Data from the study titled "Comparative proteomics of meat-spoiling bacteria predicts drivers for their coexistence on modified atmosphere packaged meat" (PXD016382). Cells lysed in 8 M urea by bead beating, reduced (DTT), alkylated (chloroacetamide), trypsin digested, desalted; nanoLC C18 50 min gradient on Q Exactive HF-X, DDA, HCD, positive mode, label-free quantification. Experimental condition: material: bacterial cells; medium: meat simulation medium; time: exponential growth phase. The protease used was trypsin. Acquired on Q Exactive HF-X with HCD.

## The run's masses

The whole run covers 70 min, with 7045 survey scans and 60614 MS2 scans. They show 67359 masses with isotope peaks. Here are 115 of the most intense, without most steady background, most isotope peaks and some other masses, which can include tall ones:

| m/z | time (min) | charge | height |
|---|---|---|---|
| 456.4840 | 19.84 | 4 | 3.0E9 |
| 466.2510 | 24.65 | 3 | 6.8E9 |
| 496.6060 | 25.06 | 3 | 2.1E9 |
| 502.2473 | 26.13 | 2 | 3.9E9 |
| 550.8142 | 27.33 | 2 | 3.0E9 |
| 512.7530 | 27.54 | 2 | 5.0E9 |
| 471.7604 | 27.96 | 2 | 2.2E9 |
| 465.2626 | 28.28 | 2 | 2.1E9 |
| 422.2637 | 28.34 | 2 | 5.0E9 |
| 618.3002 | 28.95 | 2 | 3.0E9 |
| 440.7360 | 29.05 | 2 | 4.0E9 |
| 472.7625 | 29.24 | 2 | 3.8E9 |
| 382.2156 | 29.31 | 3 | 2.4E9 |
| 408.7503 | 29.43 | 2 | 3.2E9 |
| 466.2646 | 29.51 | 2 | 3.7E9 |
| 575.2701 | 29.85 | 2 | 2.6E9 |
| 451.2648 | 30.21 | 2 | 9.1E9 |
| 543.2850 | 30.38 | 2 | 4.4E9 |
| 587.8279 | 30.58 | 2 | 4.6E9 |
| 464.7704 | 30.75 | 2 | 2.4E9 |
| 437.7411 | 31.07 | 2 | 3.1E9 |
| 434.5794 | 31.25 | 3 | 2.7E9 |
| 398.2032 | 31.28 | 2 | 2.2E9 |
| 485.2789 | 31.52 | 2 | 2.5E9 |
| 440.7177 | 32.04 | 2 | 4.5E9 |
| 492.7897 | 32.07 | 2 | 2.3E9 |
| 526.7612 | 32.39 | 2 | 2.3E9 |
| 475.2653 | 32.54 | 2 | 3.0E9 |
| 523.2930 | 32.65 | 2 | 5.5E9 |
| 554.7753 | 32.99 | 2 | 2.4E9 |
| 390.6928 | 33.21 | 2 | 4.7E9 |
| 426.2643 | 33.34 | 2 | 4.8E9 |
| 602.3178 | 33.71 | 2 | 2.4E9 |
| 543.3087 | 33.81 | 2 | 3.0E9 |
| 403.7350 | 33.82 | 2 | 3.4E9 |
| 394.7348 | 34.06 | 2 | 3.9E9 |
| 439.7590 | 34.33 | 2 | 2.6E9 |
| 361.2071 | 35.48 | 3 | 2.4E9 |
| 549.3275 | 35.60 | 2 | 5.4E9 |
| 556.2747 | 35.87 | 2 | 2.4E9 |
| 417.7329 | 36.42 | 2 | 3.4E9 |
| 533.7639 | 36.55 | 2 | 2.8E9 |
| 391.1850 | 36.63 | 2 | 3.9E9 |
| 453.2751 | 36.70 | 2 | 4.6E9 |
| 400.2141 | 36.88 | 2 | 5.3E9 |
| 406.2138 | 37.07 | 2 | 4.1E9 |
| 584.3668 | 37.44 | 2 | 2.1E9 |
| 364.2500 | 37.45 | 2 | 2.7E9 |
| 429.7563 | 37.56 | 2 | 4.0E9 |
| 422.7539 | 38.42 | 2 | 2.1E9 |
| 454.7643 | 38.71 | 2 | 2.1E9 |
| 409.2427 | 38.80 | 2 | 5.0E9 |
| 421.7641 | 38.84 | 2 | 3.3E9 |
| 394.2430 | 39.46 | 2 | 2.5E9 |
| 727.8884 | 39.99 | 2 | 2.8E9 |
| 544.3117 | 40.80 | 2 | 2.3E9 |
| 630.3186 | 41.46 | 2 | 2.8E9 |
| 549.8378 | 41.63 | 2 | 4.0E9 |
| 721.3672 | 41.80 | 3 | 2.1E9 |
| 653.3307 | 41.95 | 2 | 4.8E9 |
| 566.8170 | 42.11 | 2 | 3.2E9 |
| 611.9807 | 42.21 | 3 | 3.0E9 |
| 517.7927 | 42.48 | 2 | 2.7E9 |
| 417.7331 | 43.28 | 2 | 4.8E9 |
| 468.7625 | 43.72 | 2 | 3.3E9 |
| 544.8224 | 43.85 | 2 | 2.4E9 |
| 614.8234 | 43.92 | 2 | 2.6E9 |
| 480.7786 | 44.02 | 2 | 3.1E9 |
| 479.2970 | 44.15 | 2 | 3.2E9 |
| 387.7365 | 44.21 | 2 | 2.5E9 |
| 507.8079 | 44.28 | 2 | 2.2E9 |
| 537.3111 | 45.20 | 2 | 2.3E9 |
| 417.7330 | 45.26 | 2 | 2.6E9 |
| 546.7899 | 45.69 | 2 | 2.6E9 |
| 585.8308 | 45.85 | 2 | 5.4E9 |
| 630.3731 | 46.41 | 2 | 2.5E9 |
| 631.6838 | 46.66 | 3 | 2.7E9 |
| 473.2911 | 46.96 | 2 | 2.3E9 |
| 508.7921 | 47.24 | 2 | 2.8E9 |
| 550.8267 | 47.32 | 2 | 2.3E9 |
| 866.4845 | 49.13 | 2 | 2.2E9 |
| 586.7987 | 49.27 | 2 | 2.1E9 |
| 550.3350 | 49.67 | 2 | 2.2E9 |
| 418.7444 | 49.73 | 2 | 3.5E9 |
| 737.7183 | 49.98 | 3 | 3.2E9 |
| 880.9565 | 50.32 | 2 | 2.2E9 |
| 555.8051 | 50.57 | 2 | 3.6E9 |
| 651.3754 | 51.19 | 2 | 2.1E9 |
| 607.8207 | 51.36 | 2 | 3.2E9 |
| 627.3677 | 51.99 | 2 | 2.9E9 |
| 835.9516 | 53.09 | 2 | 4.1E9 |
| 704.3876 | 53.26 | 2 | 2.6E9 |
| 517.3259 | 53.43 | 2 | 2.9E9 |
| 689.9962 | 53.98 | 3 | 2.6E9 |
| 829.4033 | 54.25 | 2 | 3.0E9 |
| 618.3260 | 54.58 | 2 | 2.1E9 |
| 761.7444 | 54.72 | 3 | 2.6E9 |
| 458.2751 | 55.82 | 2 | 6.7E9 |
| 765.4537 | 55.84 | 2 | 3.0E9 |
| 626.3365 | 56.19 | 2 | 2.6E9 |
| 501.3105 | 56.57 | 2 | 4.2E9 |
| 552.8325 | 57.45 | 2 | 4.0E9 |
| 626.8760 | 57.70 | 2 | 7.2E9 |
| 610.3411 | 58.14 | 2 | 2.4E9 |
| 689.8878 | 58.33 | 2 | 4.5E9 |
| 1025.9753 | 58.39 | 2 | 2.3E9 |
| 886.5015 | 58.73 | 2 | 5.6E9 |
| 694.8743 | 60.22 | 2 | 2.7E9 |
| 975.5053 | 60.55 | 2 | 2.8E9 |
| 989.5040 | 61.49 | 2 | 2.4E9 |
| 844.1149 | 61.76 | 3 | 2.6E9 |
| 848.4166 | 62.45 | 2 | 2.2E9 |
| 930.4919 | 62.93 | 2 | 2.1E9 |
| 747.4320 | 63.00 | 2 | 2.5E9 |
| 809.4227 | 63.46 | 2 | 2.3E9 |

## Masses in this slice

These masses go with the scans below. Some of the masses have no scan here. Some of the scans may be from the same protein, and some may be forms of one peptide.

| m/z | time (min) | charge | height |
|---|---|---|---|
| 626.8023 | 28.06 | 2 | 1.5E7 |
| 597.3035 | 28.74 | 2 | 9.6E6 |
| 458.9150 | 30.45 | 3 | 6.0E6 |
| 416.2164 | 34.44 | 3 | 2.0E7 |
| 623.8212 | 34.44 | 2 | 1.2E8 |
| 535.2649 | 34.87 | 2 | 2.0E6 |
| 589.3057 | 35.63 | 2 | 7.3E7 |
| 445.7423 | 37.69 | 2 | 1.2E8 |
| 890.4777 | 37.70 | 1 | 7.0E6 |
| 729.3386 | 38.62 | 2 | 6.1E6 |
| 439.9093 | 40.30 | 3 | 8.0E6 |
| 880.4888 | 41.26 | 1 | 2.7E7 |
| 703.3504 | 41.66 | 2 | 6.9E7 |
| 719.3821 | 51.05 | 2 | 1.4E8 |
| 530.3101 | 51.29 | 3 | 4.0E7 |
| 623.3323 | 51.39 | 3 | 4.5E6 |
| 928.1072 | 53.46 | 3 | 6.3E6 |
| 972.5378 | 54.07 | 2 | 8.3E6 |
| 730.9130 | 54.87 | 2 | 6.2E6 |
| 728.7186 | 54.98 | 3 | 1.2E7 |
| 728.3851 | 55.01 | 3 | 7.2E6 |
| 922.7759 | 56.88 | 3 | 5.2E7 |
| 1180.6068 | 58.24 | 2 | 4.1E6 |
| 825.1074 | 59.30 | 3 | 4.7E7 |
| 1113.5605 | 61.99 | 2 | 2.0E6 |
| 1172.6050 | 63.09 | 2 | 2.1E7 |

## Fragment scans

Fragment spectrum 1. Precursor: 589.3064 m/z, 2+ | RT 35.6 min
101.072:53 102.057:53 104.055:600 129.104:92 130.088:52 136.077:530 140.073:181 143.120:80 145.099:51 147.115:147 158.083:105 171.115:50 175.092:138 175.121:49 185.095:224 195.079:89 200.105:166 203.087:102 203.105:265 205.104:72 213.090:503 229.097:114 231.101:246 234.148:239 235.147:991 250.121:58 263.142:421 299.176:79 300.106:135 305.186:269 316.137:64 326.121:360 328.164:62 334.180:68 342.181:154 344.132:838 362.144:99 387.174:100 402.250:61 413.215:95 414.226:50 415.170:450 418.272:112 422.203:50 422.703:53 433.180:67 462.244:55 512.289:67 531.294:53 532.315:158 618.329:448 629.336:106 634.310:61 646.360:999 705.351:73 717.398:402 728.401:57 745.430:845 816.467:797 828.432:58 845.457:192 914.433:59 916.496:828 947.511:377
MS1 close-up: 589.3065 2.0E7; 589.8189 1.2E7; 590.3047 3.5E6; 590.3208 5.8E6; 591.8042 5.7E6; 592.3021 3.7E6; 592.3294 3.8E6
Possible identities: {"ETMAVNNLASK": "firm"}
Marked peaks: a1 102.057 | Imm-M 104.055 | y1-H2O 129.104 | y1-NH3 130.088 | AV-CO internal 143.120 | y1 147.115 | AV internal 171.115 | MA-CO internal 175.092 | MA internal 203.087 | a2 203.105 | b2-H2O 213.090 | NN internal 229.097 | b2 231.101 | y2 234.148 | NLA internal 299.176 | y3 305.186 | VNN internal 328.164 | NNL internal 342.181 | b3-H2O 344.132 | b3 362.144 | b4-H2O 415.170 | y4 418.272 | b4 433.180 | y5 532.315 | y6-NH3 629.336 | y6 646.360 | y7-NH3 728.401 | y7 745.430 | y8 816.467 | y9 947.511
Probably co-isolated: YVAQVSEINR (2+), giving y1 175.121 | b2 263.142 | b3 334.180 | y3 402.250 | b4 462.244 | y4 531.294 | y5 618.329 | y6 717.398 | y7 845.457 | y8 916.496

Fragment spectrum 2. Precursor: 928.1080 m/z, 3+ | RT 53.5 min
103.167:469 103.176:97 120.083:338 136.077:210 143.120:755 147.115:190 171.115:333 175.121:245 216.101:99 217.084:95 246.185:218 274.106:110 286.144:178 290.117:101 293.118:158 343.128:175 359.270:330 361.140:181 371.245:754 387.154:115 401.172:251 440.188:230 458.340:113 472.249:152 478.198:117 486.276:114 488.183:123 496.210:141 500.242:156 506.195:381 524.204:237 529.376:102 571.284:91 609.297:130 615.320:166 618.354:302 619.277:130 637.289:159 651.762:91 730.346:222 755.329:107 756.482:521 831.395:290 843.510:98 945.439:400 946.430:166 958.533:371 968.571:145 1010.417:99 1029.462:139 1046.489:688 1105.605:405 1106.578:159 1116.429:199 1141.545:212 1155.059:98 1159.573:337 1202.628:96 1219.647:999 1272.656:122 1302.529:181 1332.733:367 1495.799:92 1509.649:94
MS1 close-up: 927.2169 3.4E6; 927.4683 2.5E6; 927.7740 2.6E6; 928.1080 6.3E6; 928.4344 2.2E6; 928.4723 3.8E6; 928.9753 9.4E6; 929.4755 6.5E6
Possible identities: {"GIDDVANM[Oxidation]YHYDVLLTNTDEDPVR as its M+1 isotope": "good"}
Marked peaks: Imm-Y 136.077 | a2 143.120 | b2 171.115 | y1 175.121 | b3 286.144 | y3 371.245 | b4 401.172 | a5 472.249 | y4 486.276 | b5 500.242 | y10-H2O++ 571.284 | y5 615.320 | y6 730.346 | b13++ 755.329 | y7 831.395 | y8 945.439 | y9-NH3 1029.462 | y9 1046.489 | y19++ 1141.545 | y10 1159.573 | y11 1272.656 | b13 1509.649

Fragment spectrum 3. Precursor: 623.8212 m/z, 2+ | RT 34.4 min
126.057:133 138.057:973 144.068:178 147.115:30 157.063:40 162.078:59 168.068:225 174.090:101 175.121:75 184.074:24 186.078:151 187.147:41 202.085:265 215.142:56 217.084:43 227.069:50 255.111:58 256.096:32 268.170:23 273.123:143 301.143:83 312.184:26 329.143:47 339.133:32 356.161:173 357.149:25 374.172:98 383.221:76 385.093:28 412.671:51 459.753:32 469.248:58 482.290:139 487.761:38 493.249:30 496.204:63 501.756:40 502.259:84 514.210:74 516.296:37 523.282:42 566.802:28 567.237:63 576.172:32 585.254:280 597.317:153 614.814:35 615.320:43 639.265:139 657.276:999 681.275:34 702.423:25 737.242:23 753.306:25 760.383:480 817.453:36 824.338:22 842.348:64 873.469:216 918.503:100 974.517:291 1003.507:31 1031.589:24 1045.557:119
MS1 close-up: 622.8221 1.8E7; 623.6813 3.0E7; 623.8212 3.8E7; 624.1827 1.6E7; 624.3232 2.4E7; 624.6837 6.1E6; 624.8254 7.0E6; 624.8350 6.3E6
Possible identities: {"NSATIYDVAHR": "firm"}
Marked peaks: a2 174.090 | y1 175.121 | b2-H2O 184.074 | b2 202.085 | b3-H2O 255.111 | b3-NH3 256.096 | b3 273.123 | y2 312.184 | b4-H2O 356.161 | b4-NH3 357.149 | b4 374.172 | y3 383.221 | b5-H2O 469.248 | y4 482.290 | y8++ 487.761 | y9++ 523.282 | y10++ 566.802 | y5 597.317 | precursor-H2O++ 614.814 | precursor-H2O++ isotope 615.320 | y6 760.383 | y7 873.469 | y8 974.517 | y9 1045.557
Probably co-isolated: DTITDVKDNVK (2+), giving y1 147.115 | b2 217.084 | y6 702.423 | y7 817.453 | y8 918.503 | y9 1031.589

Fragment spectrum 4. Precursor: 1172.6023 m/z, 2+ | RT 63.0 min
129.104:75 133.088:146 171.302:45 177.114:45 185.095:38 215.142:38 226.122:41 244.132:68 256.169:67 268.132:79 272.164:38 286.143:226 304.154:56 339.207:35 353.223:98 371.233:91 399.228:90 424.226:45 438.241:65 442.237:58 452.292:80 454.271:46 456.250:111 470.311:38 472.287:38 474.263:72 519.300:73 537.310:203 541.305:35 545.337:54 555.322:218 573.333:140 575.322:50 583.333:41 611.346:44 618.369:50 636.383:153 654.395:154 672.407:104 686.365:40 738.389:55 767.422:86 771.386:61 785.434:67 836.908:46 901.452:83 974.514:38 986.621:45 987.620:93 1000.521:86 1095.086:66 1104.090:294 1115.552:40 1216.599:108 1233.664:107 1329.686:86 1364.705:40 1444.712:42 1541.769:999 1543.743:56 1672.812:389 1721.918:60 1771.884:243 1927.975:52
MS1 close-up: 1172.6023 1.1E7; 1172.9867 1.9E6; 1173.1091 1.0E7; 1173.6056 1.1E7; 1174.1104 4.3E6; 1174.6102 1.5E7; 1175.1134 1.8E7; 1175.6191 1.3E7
Possible identities: {"TTTIGVVMPDITDVYYSELAR": "firm"}
Marked peaks: b2-H2O 185.095 | TI internal 215.142 | GVV internal 256.169 | TIG internal 272.164 | b3-H2O 286.143 | b3 304.154 | TIGV internal 371.233 | b4-H2O 399.228 | b5-H2O 456.250 | b5 474.263 | a6 545.337 | b6-H2O 555.322 | b6 573.333 | y5 575.322 | b7-H2O 654.395 | b7 672.407 | y6 738.389 | y13++ 771.386 | b8-H2O 785.434 | y14++ 836.908 | y7 901.452 | y8 1000.521 | y9 1115.552 | y10 1216.599 | y11 1329.686 | y12 1444.712 | y13 1541.769 | y14 1672.812 | y15 1771.884 | y17 1927.975

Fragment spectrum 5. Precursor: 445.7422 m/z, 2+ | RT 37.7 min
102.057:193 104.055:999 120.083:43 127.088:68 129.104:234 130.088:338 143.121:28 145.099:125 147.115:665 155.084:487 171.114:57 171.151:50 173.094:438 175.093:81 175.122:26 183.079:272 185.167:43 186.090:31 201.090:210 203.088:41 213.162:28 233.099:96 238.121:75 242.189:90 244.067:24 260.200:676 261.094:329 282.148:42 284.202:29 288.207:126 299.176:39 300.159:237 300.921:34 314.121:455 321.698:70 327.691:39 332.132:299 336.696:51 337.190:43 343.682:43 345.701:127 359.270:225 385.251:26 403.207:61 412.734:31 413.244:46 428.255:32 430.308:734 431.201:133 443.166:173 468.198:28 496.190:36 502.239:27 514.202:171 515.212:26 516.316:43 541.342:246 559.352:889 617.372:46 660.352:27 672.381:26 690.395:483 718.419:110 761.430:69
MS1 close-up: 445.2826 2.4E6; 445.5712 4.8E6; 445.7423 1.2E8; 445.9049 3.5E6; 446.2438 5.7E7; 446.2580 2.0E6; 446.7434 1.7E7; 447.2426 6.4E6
Possible identities: {"EAMEAVIK": "firm"}
Marked peaks: a1 102.057 | Imm-M 104.055 | y1-H2O 129.104 | y1-NH3 130.088 | AV-CO internal 143.121 | y1 147.115 | AV internal 171.114 | a2 173.094 | AM-CO internal 175.093 | b2-H2O 183.079 | VI-CO internal 185.167 | b2 201.090 | AM internal 203.088 | VI internal 213.162 | ME-CO internal 233.099 | y2-H2O 242.189 | y2 260.200 | ME internal 261.094 | EAV-H2O internal 282.148 | AVI internal 284.202 | EAV internal 300.159 | b3-H2O 314.121 | b3 332.132 | y6-H2O++ 336.696 | y6-NH3++ 337.190 | y6++ 345.701 | y3 359.270 | EAVI internal 413.244 | y4 430.308 | MEAV internal 431.201 | b4-H2O 443.166 | b5-H2O 514.202 | y5-H2O 541.342 | y5 559.352 | y6-H2O 672.381 | y6 690.395 | y7 761.430

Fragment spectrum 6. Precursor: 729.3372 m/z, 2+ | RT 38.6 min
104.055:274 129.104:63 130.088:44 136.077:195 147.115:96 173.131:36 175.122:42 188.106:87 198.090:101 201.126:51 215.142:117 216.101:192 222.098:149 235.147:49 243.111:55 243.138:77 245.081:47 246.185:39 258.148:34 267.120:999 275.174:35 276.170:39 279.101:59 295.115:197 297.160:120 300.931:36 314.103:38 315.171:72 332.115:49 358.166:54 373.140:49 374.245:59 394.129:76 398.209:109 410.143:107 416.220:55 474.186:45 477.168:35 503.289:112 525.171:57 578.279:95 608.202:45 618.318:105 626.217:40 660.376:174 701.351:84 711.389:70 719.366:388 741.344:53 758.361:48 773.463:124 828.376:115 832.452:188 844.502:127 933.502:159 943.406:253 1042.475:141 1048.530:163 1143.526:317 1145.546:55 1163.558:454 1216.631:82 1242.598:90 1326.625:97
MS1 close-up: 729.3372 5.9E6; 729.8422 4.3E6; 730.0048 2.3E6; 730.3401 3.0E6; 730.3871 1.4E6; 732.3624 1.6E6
Possible identities: {"MYDDTITDEQVK": "firm"}
Marked peaks: Imm-M 104.055 | y1-H2O 129.104 | y1-NH3 130.088 | Imm-Y 136.077 | y1 147.115 | TI internal 215.142 | DE internal 245.081 | y2 246.185 | a2 267.120 | YD internal 279.101 | b2 295.115 | DDT-H2O internal 314.103 | DDT internal 332.115 | DEQ internal 373.140 | y3 374.245 | YDD internal 394.129 | b3 410.143 | TDEQ internal 474.186 | y4 503.289 | b4 525.171 | y5 618.318 | b5 626.217 | y6-H2O 701.351 | y6 719.366 | y7 832.452 | y8 933.502 | y9 1048.530 | y10-H2O 1145.546 | y10 1163.558 | y11 1326.625
Probably co-isolated: NTVTVDSYGSGMAR (2+), giving y1 175.122 | b2 216.101 | b3 315.171 | b4 416.220 | y6 578.279 | y7 741.344 | y8 828.376 | y9 943.406 | y10 1042.475 | y11 1143.526 | y12 1242.598

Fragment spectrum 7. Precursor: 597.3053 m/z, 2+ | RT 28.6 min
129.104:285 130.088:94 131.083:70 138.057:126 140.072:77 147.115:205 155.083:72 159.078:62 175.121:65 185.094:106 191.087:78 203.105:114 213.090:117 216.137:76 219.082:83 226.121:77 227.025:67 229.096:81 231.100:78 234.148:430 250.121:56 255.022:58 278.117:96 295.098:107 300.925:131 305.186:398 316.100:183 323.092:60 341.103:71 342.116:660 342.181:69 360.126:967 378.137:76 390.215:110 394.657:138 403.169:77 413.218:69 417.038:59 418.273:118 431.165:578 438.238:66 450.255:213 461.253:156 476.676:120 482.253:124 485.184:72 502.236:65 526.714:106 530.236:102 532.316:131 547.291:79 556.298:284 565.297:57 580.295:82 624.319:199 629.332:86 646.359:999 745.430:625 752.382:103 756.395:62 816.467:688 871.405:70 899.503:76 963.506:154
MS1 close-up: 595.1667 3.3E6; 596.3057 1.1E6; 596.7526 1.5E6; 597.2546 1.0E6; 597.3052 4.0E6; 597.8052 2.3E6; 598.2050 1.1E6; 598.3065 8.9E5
Relative to scan 1, the neutral mass is about 16.00 Da heavier. Shared peaks include that scan's y1, y2, y3, y4, y5, y6, y7 and y8. Shifted by that mass: that scan's b3 to 378.137, y9 to 963.506.
Possible identities: {"ETM[Oxidation]AVNNLASK": "firm"}
Marked peaks: y1-H2O 129.104 | y1-NH3 130.088 | AS-CO internal 131.083 | y1 147.115 | AS internal 159.078 | M[Oxidation]A-CO internal 191.087 | a2 203.105 | b2-H2O 213.090 | y2-H2O 216.137 | M[Oxidation]A internal 219.082 | NN internal 229.096 | b2 231.100 | y2 234.148 | y3 305.186 | NNL internal 342.181 | b3-H2O 360.126 | b3 378.137 | NNLA internal 413.218 | y4 418.273 | b4-H2O 431.165 | y9-CH4SO++ 450.255 | y9++ 482.253 | b5-H2O 530.236 | y5 532.316 | y6-NH3 629.332 | y6 646.359 | y7 745.430 | y8 816.467 | b8-H2O 871.405 | y9-CH4SO 899.503 | y9 963.506

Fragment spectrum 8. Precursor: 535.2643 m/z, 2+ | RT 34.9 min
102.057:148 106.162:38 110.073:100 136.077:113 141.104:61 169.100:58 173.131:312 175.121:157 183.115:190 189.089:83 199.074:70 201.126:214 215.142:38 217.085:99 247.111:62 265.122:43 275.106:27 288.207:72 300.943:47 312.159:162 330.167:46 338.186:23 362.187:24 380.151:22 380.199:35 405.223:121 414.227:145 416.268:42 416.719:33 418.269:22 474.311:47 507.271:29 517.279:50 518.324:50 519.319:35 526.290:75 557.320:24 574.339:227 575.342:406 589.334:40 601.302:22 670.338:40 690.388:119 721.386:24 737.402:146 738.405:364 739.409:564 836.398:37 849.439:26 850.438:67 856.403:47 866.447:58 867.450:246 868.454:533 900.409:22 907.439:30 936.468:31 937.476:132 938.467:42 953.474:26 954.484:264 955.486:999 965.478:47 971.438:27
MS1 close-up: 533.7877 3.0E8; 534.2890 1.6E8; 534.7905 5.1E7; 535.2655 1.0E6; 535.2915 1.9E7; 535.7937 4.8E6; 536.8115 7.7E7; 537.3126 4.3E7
Possible identities: {"VNGEYFNAR": "good"}
Marked peaks: Imm-Y 136.077 | y1 175.121 | y4 507.271 | y5 670.338 | y7 856.403

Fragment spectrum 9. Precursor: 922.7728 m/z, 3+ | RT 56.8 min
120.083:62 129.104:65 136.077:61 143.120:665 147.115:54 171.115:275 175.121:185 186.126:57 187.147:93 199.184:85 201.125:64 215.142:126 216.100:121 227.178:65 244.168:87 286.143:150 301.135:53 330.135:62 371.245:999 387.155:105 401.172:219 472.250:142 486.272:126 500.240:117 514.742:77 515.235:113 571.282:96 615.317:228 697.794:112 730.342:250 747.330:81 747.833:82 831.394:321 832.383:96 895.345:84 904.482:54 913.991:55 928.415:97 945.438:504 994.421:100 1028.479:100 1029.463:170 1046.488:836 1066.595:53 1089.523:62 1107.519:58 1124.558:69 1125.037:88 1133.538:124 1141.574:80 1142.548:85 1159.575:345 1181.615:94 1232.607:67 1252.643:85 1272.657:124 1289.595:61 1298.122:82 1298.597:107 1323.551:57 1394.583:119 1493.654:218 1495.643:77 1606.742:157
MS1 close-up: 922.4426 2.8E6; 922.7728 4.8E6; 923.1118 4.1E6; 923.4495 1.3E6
Possible identities: {"GIDDVANMYHYDVLLTNTDEDPVR as its M+1 isotope": "firm"}
Marked peaks: Imm-Y 136.077 | a2 143.120 | b2 171.115 | y1 175.121 | y3++ 186.126 | LT-CO internal 187.147 | LL-CO internal 199.184 | LT internal 215.142 | TN internal 216.100 | LL internal 227.178 | b3 286.143 | YH internal 301.135 | DDV internal 330.135 | y3 371.245 | b4 401.172 | y4 486.272 | b5 500.240 | y9-H2O++ 514.742 | y9-NH3++ 515.235 | b6 571.282 | y5 615.317 | b12++ 697.794 | y6 730.342 | b13++ 747.330 | b13++ isotope 747.833 | y7 831.394 | y8-NH3 928.415 | y8 945.438 | y9-H2O 1028.479 | y9-NH3 1029.463 | y9 1046.488 | y19++ 1133.538 | y10-NH3 1142.548 | y10 1159.575 | y11 1272.657 | y22-NH3++ 1289.595 | b12 1394.583 | b13 1493.654 | b14 1606.742

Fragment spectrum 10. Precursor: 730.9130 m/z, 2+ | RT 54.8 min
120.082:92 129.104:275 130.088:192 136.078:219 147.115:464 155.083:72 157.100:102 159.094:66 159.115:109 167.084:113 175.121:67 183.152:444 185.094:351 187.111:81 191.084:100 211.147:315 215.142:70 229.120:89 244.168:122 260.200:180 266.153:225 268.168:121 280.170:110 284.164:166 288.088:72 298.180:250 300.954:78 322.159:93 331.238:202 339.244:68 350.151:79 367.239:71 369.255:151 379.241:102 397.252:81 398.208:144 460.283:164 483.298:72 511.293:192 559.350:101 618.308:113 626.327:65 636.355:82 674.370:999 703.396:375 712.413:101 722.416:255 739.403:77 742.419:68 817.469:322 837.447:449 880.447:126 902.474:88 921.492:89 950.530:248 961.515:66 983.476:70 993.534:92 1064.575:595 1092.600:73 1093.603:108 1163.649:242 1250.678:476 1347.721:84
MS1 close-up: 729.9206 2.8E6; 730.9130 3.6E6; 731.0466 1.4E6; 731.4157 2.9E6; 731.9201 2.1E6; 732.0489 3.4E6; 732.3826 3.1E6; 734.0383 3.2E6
Possible identities: {"LPSVNIDYVEAIK": "firm"}
Marked peaks: y1-H2O 129.104 | y1-NH3 130.088 | Imm-Y 136.078 | y1 147.115 | PS-CO internal 157.100 | SV-CO internal 159.115 | PS-H2O internal 167.084 | a2 183.152 | PS internal 185.094 | SV internal 187.111 | b2 211.147 | ID internal 229.120 | y2 260.200 | PSV-H2O internal 266.153 | b3-H2O 280.170 | PSV internal 284.164 | b3 298.180 | y3 331.238 | a4 369.255 | b4-H2O 379.241 | b4 397.252 | PSVN internal 398.208 | y4 460.283 | a5 483.298 | b5 511.293 | y5 559.350 | PSVNID internal 626.327 | y12++ 674.370 | y6 722.416 | b7 739.403 | y7 837.447 | b8 902.474 | y8 950.530 | y9 1064.575 | y10 1163.649 | y11 1250.678 | y12 1347.721

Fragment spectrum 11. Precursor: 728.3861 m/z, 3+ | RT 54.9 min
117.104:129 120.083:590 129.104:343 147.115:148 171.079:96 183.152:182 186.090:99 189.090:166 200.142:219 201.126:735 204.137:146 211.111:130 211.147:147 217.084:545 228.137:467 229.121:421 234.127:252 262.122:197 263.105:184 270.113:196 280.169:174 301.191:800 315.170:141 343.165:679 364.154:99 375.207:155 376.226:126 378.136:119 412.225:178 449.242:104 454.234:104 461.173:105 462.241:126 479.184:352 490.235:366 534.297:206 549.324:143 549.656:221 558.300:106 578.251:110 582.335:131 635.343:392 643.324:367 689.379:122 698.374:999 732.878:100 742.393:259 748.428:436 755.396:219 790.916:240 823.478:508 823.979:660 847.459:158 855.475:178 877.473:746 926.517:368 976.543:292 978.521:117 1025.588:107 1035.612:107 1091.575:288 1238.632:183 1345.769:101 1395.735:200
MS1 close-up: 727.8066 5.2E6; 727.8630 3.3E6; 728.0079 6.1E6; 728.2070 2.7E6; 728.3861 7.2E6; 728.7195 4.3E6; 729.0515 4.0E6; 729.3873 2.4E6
Possible identities: {"DLNFIANPGDTVALVGHTGSGK": "firm"}
Marked peaks: Imm-F 120.083 | y1-H2O 129.104 | y1 147.115 | a2 201.126 | y2 204.137 | b2-H2O 211.111 | b2 229.121 | PGD internal 270.113 | a3 315.170 | b3 343.165 | LNF internal 375.207 | y5 449.242 | a4 462.241 | b4 490.235 | y7 643.324 | y15++ 698.374 | y8 742.393 | y16++ 755.396 | y17++ 790.916 | y18++ 847.459 | y9 855.475 | y10 926.517 | y11 1025.588 | y15 1395.735
Probably co-isolated: TDFDVELTSAGTAK (2+), giving b2 217.084 | b3 364.154 | y4 376.226 | b4 479.184 | y6 534.297 | b5 578.251 | y7 635.343 | y8 748.428 | y9 877.473 | y10 976.543 | y11 1091.575

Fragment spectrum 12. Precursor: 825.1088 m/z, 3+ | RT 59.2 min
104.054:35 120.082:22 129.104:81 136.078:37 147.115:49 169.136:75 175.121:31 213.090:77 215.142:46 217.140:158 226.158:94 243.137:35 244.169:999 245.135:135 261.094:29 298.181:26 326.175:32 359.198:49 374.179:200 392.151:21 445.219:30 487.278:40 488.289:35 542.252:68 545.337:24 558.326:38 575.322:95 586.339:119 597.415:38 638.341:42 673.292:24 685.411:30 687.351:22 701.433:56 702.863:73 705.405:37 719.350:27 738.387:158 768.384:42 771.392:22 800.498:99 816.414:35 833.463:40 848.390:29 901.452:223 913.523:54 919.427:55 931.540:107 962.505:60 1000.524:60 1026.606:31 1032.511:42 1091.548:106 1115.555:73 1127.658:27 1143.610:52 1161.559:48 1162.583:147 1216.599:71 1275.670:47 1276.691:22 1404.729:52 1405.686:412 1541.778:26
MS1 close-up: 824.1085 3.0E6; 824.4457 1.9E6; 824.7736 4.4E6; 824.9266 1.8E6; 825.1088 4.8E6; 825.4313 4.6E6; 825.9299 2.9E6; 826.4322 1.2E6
Possible identities: {"KTTTIGVVMPDITDVYYSELAR as its M+1 isotope": "firm"}
Marked peaks: Imm-M 104.054 | Imm-Y 136.078 | y1 175.121 | PDI internal 326.175 | y4 488.289 | PDITD internal 542.252 | b5 545.337 | y5 575.322 | b7 701.433 | y6 738.387 | y13++ 771.392 | b8 800.498 | y7 901.452 | b9-H2O 913.523 | b9 931.540 | y8 1000.524 | y9 1115.555 | y10 1216.599 | y13 1541.778

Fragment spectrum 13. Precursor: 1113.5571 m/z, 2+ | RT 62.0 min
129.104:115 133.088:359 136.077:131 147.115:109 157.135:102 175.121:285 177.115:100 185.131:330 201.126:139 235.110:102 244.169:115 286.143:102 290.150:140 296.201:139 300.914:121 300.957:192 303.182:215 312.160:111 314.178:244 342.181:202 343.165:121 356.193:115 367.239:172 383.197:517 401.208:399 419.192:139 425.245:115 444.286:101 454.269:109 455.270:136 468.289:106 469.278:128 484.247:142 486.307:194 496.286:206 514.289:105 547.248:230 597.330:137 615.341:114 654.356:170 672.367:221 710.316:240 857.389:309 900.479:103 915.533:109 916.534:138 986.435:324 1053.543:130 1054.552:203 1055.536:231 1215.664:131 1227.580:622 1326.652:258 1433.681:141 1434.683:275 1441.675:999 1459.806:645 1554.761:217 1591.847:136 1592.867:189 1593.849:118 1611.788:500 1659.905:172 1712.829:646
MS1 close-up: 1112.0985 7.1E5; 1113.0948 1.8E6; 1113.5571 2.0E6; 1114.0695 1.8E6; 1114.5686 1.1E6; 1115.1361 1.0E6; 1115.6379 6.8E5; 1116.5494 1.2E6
Possible identities: {"IAESITGIDVIQEFYQEDR": "good"}
Marked peaks: Imm-Y 136.077 | a2 157.135 | y1 175.121 | b2 185.131 | SI internal 201.126 | GID internal 286.143 | y2 290.150 | b3 314.178 | b4-H2O 383.197 | b4 401.208 | y3 419.192 | b5-H2O 496.286 | b5 514.289 | y4 547.248 | b6-H2O 597.330 | b6 615.341 | b7-H2O 654.356 | b7 672.367 | y5 710.316 | y6 857.389 | b9 900.479 | y7 986.435 | y9 1227.580 | y10 1326.652 | y11 1441.675 | y12 1554.761 | y13 1611.788 | y14 1712.829

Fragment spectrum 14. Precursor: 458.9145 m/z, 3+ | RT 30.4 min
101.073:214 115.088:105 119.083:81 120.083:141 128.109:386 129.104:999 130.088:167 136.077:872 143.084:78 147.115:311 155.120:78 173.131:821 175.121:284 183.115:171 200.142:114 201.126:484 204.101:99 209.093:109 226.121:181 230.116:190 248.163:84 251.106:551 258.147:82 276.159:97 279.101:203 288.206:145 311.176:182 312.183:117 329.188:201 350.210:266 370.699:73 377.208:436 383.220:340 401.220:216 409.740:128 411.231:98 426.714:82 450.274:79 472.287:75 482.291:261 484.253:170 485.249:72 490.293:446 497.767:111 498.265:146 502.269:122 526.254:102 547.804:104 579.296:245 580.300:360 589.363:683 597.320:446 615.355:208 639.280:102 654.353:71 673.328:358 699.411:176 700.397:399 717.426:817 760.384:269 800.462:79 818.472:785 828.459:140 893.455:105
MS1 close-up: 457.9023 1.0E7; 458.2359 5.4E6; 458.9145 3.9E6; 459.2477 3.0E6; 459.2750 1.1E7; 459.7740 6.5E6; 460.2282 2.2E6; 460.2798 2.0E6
Compared with scan 3, the neutral mass is about 128.09 Da heavier. The peaks in common include that scan's y1, y2, y3, y4, y5 and y6. Shifted by that mass: scan 3's b3 to 401.220 (b4 here), b4 to 502.269 (b5 here).
Possible identities: {"KNSATIYDVAHR": "firm"}
Marked peaks: Imm-Y 136.077 | y1 175.121 | b2-NH3 226.121 | y2 312.183 | y3 383.220 | b4 401.220 | y4 482.291 | b5-H2O 484.253 | b5 502.269 | y5 597.320 | b6 615.355 | y6 760.384 | b8 893.455
Probably co-isolated: VTQVLTEK (2+), giving y1 147.115 | b2 201.126 | y2 276.159 | b3 329.188 | y3 377.208 | y4 490.293 | y5 589.363 | y6 717.426 | y7 818.472

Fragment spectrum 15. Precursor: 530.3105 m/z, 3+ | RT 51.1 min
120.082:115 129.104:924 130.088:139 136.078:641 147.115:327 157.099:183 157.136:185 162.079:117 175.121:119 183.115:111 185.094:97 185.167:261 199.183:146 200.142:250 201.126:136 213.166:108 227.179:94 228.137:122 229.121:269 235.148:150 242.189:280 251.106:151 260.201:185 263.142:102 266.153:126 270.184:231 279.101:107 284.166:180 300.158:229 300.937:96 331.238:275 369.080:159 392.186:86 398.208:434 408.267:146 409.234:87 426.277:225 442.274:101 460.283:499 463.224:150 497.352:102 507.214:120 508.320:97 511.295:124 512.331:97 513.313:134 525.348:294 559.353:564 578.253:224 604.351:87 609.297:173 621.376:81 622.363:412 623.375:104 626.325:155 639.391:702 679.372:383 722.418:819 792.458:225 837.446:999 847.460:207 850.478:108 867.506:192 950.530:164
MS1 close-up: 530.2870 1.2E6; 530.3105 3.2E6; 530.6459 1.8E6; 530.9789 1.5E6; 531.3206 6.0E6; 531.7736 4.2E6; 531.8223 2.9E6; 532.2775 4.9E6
Against scan 10, the neutral mass is about 128.10 Da heavier. Shared peaks include that scan's y1, y2, y3, y4, y5, y6, y7 and y8. Moved by the same mass: scan 10's b3 to 426.277 (b4 here), b4 to 525.348 (b5 here), b5 to 639.391 (b6 here), b7 to 867.506 (b8 here).
Possible identities: {"KLPSVNIDYVEAIK": "firm"}
Marked peaks: y1-H2O 129.104 | y1-NH3 130.088 | Imm-Y 136.078 | y1 147.115 | PS-CO internal 157.099 | PS internal 185.094 | NI-CO internal 200.142 | ID-CO internal 201.126 | NI internal 228.137 | ID internal 229.121 | YV-CO internal 235.148 | b2 242.189 | DY-CO internal 251.106 | y2 260.201 | YV internal 263.142 | PSV-H2O internal 266.153 | DY internal 279.101 | PSV internal 284.166 | VEA internal 300.158 | y3 331.238 | IDY internal 392.186 | PSVN internal 398.208 | b4-H2O 408.267 | b4 426.277 | y4-H2O 442.274 | y4 460.283 | YVEA internal 463.224 | a5 497.352 | DYVE internal 507.214 | b5-NH3 508.320 | PSVNI internal 511.295 | b5 525.348 | y5 559.353 | b6-H2O 621.376 | b6-NH3 622.363 | PSVNID internal 626.325 | b6 639.391 | y6 722.418 | y7 837.446 | b8-NH3 850.478 | b8 867.506 | y8 950.530

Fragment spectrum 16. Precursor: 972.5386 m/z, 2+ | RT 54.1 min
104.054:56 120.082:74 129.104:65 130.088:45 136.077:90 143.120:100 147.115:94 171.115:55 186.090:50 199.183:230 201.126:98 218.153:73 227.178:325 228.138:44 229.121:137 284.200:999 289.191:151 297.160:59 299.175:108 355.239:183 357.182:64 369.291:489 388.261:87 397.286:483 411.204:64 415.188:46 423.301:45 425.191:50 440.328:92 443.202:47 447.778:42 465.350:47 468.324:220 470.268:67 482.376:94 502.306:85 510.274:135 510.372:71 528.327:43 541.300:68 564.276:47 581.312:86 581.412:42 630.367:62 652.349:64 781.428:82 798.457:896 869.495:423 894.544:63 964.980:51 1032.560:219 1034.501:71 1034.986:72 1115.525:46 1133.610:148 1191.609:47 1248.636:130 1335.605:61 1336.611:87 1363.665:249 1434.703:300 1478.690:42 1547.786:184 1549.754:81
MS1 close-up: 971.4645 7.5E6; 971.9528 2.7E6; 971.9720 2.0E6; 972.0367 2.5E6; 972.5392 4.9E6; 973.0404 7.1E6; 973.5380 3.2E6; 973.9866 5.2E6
Possible identities: {"ILGILADDTYAPAQNVAAK": "firm"}
Marked peaks: y1-H2O 129.104 | y1-NH3 130.088 | Imm-Y 136.077 | LG-CO internal 143.120 | y1 147.115 | LG internal 171.115 | a2 199.183 | y2-NH3 201.126 | y2 218.153 | b2 227.178 | b3 284.200 | y3 289.191 | PAQ internal 297.160 | GILA internal 355.239 | a4 369.291 | y4 388.261 | b4 397.286 | PAQN internal 411.204 | LADD internal 415.188 | a5 482.376 | y5 502.306 | PAQNV internal 510.274 | b5 510.372 | PAQNVA internal 581.312 | b6 581.412 | y6 630.367 | y8-NH3 781.428 | y8 798.457 | y9 869.495 | y10 1032.560 | y11 1133.610 | y12 1248.636 | y13 1363.665 | y14 1434.703 | y15 1547.786

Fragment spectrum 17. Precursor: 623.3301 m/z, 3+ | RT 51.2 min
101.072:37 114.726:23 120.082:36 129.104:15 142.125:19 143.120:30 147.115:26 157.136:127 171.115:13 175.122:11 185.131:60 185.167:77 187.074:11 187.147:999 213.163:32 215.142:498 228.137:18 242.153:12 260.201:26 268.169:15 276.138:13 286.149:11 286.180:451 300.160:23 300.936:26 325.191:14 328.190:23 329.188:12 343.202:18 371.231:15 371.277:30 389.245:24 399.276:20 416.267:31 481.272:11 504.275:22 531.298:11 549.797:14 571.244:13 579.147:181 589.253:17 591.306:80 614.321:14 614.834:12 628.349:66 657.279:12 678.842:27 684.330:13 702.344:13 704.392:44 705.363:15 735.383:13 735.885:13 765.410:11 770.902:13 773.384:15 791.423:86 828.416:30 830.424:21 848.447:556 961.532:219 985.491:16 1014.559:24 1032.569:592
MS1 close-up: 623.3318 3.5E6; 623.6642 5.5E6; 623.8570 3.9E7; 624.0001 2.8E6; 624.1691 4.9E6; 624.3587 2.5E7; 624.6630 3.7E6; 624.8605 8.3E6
Possible identities: {"VLDAIEELGYHPN[Deamidated]AVAR": "good"}
Marked peaks: y1 175.122 | a2 185.167 | b2 213.163 | b3 328.190 | y4 416.267 | y5 531.298 | y10++ 549.797 | y11++ 614.321 | y6 628.349 | y12++ 678.842 | y13++ 735.383 | y13++ isotope 735.885 | y7 765.410 | y14++ 770.902 | y15++ 828.416 | y9 985.491

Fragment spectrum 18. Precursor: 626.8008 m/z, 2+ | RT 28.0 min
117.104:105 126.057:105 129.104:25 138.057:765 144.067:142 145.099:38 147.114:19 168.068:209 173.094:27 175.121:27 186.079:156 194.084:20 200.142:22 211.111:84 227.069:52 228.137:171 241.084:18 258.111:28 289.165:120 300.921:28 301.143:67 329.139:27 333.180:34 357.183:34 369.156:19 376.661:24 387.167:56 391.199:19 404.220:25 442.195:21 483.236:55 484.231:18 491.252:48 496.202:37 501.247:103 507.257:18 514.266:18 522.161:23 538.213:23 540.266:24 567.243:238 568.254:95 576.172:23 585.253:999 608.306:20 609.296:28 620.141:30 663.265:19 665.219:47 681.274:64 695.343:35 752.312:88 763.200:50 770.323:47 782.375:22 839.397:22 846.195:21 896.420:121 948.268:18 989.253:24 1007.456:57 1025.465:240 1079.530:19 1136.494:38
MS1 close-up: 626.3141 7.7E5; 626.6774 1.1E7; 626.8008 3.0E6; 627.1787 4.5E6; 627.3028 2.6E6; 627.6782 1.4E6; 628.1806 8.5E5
Possible identities: {"VQEGGSGFSAGEK": "firm"}
Marked peaks: y1-H2O 129.104 | y1 147.114 | a2 200.142 | b2-NH3 211.111 | b2 228.137 | AGE internal 258.111 | y3 333.180 | b3 357.183 | y4 404.220 | y5 491.252 | y7 695.343 | y8 782.375 | y9 839.397 | y10 896.420 | y11-H2O 1007.456 | y11 1025.465 | y12-NH3 1136.494

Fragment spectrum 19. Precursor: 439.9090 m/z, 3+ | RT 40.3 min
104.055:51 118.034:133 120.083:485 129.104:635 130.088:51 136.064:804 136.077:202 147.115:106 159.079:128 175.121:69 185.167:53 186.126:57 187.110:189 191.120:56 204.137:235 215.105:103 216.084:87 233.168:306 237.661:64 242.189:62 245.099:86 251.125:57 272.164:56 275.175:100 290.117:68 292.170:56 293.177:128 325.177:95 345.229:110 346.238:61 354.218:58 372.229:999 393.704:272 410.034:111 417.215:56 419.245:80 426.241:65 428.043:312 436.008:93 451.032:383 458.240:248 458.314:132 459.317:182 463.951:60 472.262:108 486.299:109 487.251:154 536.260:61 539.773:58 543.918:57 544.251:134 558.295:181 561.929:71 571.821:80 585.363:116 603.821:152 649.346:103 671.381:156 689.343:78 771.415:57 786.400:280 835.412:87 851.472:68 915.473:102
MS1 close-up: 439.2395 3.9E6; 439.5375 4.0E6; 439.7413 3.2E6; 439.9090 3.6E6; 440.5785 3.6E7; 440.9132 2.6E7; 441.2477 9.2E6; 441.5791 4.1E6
Possible identities: {"FISALPGNYHAK": "good"}
Marked peaks: Imm-F 120.083 | y1-NH3 130.088 | Imm-Y 136.077 | y1 147.115 | a2 233.168 | y4-NH3++ 251.125 | y7++ 393.704 | y6 689.343 | y7 786.400

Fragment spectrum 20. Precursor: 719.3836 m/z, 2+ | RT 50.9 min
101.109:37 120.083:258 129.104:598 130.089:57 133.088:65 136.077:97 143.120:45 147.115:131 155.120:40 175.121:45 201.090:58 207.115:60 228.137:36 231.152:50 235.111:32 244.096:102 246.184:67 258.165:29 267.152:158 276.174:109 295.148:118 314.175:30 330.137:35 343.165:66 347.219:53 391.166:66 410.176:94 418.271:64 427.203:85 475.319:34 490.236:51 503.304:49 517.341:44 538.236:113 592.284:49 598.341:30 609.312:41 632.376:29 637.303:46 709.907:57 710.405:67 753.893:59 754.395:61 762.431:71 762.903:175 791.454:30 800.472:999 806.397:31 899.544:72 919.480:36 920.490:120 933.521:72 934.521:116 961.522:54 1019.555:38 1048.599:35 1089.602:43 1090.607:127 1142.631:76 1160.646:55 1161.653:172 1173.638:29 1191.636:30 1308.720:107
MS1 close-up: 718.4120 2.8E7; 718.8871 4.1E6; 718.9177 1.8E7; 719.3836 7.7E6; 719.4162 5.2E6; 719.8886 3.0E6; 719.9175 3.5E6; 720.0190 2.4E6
Possible identities: {"FFDQVPAGSLVTR as its M+1 isotope": "good"}
Marked peaks: Imm-F 120.083 | y1 175.121 | a2 267.152 | y2 276.174 | b2 295.148 | DQV internal 343.165 | FDQ internal 391.166 | b3 410.176 | FDQV internal 490.236 | b4 538.236 | a5 609.312 | y6 632.376 | b5 637.303 | y8 800.472 | y9 899.544 | y11 1142.631

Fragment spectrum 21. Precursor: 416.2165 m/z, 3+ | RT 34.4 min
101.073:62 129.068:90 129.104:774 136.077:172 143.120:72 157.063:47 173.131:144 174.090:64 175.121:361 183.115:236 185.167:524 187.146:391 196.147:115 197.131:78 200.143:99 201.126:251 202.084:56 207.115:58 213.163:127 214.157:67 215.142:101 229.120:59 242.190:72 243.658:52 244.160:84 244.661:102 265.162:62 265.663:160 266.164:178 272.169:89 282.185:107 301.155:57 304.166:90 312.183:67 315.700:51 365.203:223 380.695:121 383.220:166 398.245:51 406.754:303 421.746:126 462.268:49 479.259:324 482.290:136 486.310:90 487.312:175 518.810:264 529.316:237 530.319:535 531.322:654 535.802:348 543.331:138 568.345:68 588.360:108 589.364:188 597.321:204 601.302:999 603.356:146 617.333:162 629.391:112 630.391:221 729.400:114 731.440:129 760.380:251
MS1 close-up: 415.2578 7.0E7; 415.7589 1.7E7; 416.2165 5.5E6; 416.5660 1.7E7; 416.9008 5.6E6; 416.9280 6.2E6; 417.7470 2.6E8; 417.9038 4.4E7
The same neutral mass as scan 3, at another charge and at about the same time. Recurring here: scan 3's b2, y1, y2, y3, y4, y5 and y6.
Possible identities: {"NSATIYDVAHR": "good"}
Marked peaks: Imm-Y 136.077 | a2 174.090 | y1 175.121 | b2 202.084 | y2 312.183 | y6++ 380.695 | y3 383.220 | y4 482.290 | y5 597.321 | y6 760.380

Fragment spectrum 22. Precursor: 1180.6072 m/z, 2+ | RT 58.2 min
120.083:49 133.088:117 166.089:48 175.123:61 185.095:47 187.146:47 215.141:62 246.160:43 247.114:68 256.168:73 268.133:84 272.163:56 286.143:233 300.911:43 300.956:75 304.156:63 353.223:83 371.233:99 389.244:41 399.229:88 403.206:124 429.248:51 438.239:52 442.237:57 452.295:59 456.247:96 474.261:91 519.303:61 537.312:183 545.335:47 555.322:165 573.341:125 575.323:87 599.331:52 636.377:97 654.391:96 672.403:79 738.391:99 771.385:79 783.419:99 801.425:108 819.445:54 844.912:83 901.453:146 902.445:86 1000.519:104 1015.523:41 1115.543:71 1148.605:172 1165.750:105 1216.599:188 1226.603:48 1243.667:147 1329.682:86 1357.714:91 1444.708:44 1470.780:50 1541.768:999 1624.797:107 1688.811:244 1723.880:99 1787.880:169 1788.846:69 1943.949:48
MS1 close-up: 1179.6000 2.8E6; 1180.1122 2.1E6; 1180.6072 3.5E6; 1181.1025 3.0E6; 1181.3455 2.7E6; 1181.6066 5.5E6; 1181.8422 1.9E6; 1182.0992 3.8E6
Against scan 4, this peptide measures about 16.01 Da heavier. The peaks in common include that scan's y7, y8, y9, y10, y11, y12, y13 and y13++. Moved by the same mass, divided by the ion's charge: scan 4's y14 to 1688.811, y14++ to 844.912, y15 to 1787.880, y17 to 1943.949.
Possible identities: {"TTTIGVVM[Oxidation]PDITDVYYSELAR": "firm"}
Marked peaks: y1 175.123 | b2-H2O 185.095 | TI-CO internal 187.146 | TI internal 215.141 | y2 246.160 | VM[Oxidation] internal 247.114 | GVV internal 256.168 | TIG internal 272.163 | b3-H2O 286.143 | b3 304.156 | TIGV internal 371.233 | b4-H2O 399.229 | GVVM[Oxidation] internal 403.206 | b5-H2O 456.247 | b5 474.261 | a6 545.335 | b6-H2O 555.322 | b6 573.341 | y5 575.323 | b7-H2O 654.391 | b7 672.403 | y6 738.391 | y13++ 771.385 | b8-H2O 801.425 | b8 819.445 | y14++ 844.912 | y7 901.453 | y8 1000.519 | y9 1115.543 | precursor-CH4SO++ 1148.605 | y10 1216.599 | y11 1329.682 | y12 1444.708 | y13 1541.768 | y14-CH4SO 1624.797 | y14 1688.811 | y15-CH4SO 1723.880 | y15 1787.880 | y17 1943.949

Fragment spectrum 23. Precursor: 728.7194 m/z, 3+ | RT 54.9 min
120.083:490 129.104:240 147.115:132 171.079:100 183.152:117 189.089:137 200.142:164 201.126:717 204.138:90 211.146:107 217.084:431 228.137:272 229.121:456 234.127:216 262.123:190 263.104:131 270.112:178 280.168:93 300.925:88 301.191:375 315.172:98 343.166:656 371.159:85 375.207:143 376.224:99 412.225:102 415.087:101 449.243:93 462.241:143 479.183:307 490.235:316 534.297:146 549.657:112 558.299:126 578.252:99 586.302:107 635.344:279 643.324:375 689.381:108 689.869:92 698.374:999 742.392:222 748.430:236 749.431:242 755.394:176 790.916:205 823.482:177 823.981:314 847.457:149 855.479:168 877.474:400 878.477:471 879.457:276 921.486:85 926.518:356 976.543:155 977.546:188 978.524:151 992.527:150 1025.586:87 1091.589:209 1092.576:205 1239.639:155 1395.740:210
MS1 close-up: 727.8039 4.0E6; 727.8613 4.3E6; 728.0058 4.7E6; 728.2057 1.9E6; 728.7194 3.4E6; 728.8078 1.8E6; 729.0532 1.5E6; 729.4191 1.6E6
Possible identities: {"DLNFIANPGDTVALVGHTGSGK as its M+1 isotope": "firm"}
Marked peaks: Imm-F 120.083 | y1-H2O 129.104 | y1 147.115 | DT-CO internal 189.089 | LN-CO internal 200.142 | a2 201.126 | y2 204.138 | DT internal 217.084 | LN internal 228.137 | b2 229.121 | NF-CO internal 234.127 | NF internal 262.123 | PGD internal 270.112 | a3 315.172 | b3 343.166 | PGDT internal 371.159 | LNF internal 375.207 | y5 449.243 | a4 462.241 | b4 490.235 | y6 586.302 | y7 643.324 | y15++ 698.374 | y8 742.392 | y16++ 755.394 | y17++ 790.916 | y18++ 847.457 | y9 855.479 | y10 926.518 | y11 1025.586 | y15 1395.740

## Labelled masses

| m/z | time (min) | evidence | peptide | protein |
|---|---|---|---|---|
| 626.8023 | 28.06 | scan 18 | VQEGGSGFSAGEK | ABC transporter, ATP-binding/permease protein (A0ABM9V7K4) |
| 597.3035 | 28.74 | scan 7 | ETM[Oxidation]AVNNLASK | ccpA |
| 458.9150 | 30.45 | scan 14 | KNSATIYDVAHR | ccpA |
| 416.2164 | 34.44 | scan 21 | NSATIYDVAHR | ccpA |
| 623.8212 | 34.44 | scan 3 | NSATIYDVAHR | ccpA |
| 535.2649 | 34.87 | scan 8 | VNGEYFNAR | ABC transporter, ATP-binding/permease protein (A0ABM9V7K4) |
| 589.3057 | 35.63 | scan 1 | ETMAVNNLASK | ccpA |
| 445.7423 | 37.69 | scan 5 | EAMEAVIK | ccpA |
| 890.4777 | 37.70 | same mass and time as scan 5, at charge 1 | EAMEAVIK | ccpA |
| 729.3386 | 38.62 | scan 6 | MYDDTITDEQVK | ABC transporter, ATP-binding/permease protein (A0ABM9V7K4) |
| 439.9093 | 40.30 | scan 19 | FISALPGNYHAK | ABC transporter, ATP-binding/permease protein (A0ABM9V7K4) |
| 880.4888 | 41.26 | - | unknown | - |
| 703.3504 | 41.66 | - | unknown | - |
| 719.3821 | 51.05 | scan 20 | FFDQVPAGSLVTR as its M+1 isotope | ABC transporter, ATP-binding/permease protein (A0ABM9V7K4) |
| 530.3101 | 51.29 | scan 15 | KLPSVNIDYVEAIK | ccpA |
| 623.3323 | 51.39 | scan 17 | VLDAIEELGYHPN[Deamidated]AVAR | ccpA |
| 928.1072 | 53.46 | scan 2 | GIDDVANM[Oxidation]YHYDVLLTNTDEDPVR as its M+1 isotope | ccpA |
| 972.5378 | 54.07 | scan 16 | ILGILADDTYAPAQNVAAK | ABC transporter, ATP-binding/permease protein (A0ABM9V7K4) |
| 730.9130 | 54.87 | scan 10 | LPSVNIDYVEAIK | ccpA |
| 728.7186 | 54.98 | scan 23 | DLNFIANPGDTVALVGHTGSGK as its M+1 isotope | ABC transporter, ATP-binding/permease protein (A0ABM9V7K4) |
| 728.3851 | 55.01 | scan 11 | DLNFIANPGDTVALVGHTGSGK | ABC transporter, ATP-binding/permease protein (A0ABM9V7K4) |
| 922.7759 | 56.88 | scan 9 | GIDDVANMYHYDVLLTNTDEDPVR as its M+1 isotope | ccpA |
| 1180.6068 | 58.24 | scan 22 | TTTIGVVM[Oxidation]PDITDVYYSELAR | ccpA |
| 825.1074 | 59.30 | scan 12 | KTTTIGVVMPDITDVYYSELAR as its M+1 isotope | ccpA |
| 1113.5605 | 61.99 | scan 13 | IAESITGIDVIQEFYQEDR | ABC transporter, ATP-binding/permease protein (A0ABM9V7K4) |
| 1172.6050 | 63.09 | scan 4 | TTTIGVVMPDITDVYYSELAR | ccpA |

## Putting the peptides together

- Scans 1, 2, 3, 4, 5, 7, 9, 10, 12, 14, 15, 17, 21 and 22: 10 peptides of Catabolite control protein A (ccpA, A0A9Q3SUY3). These scans cover residues 4-15, 41-57, 63-119 and 157-178 of its 335 residues.
- Scans 6, 8, 11, 13, 16, 18, 19, 20 and 23: 8 peptides of ABC transporter, ATP-binding/permease protein (C122C_1644, A0ABM9V7K4). These scans cover residues 127-139, 218-236, 244-252, 330-348, 374-395, 452-463 and 474-498 of its 598 residues.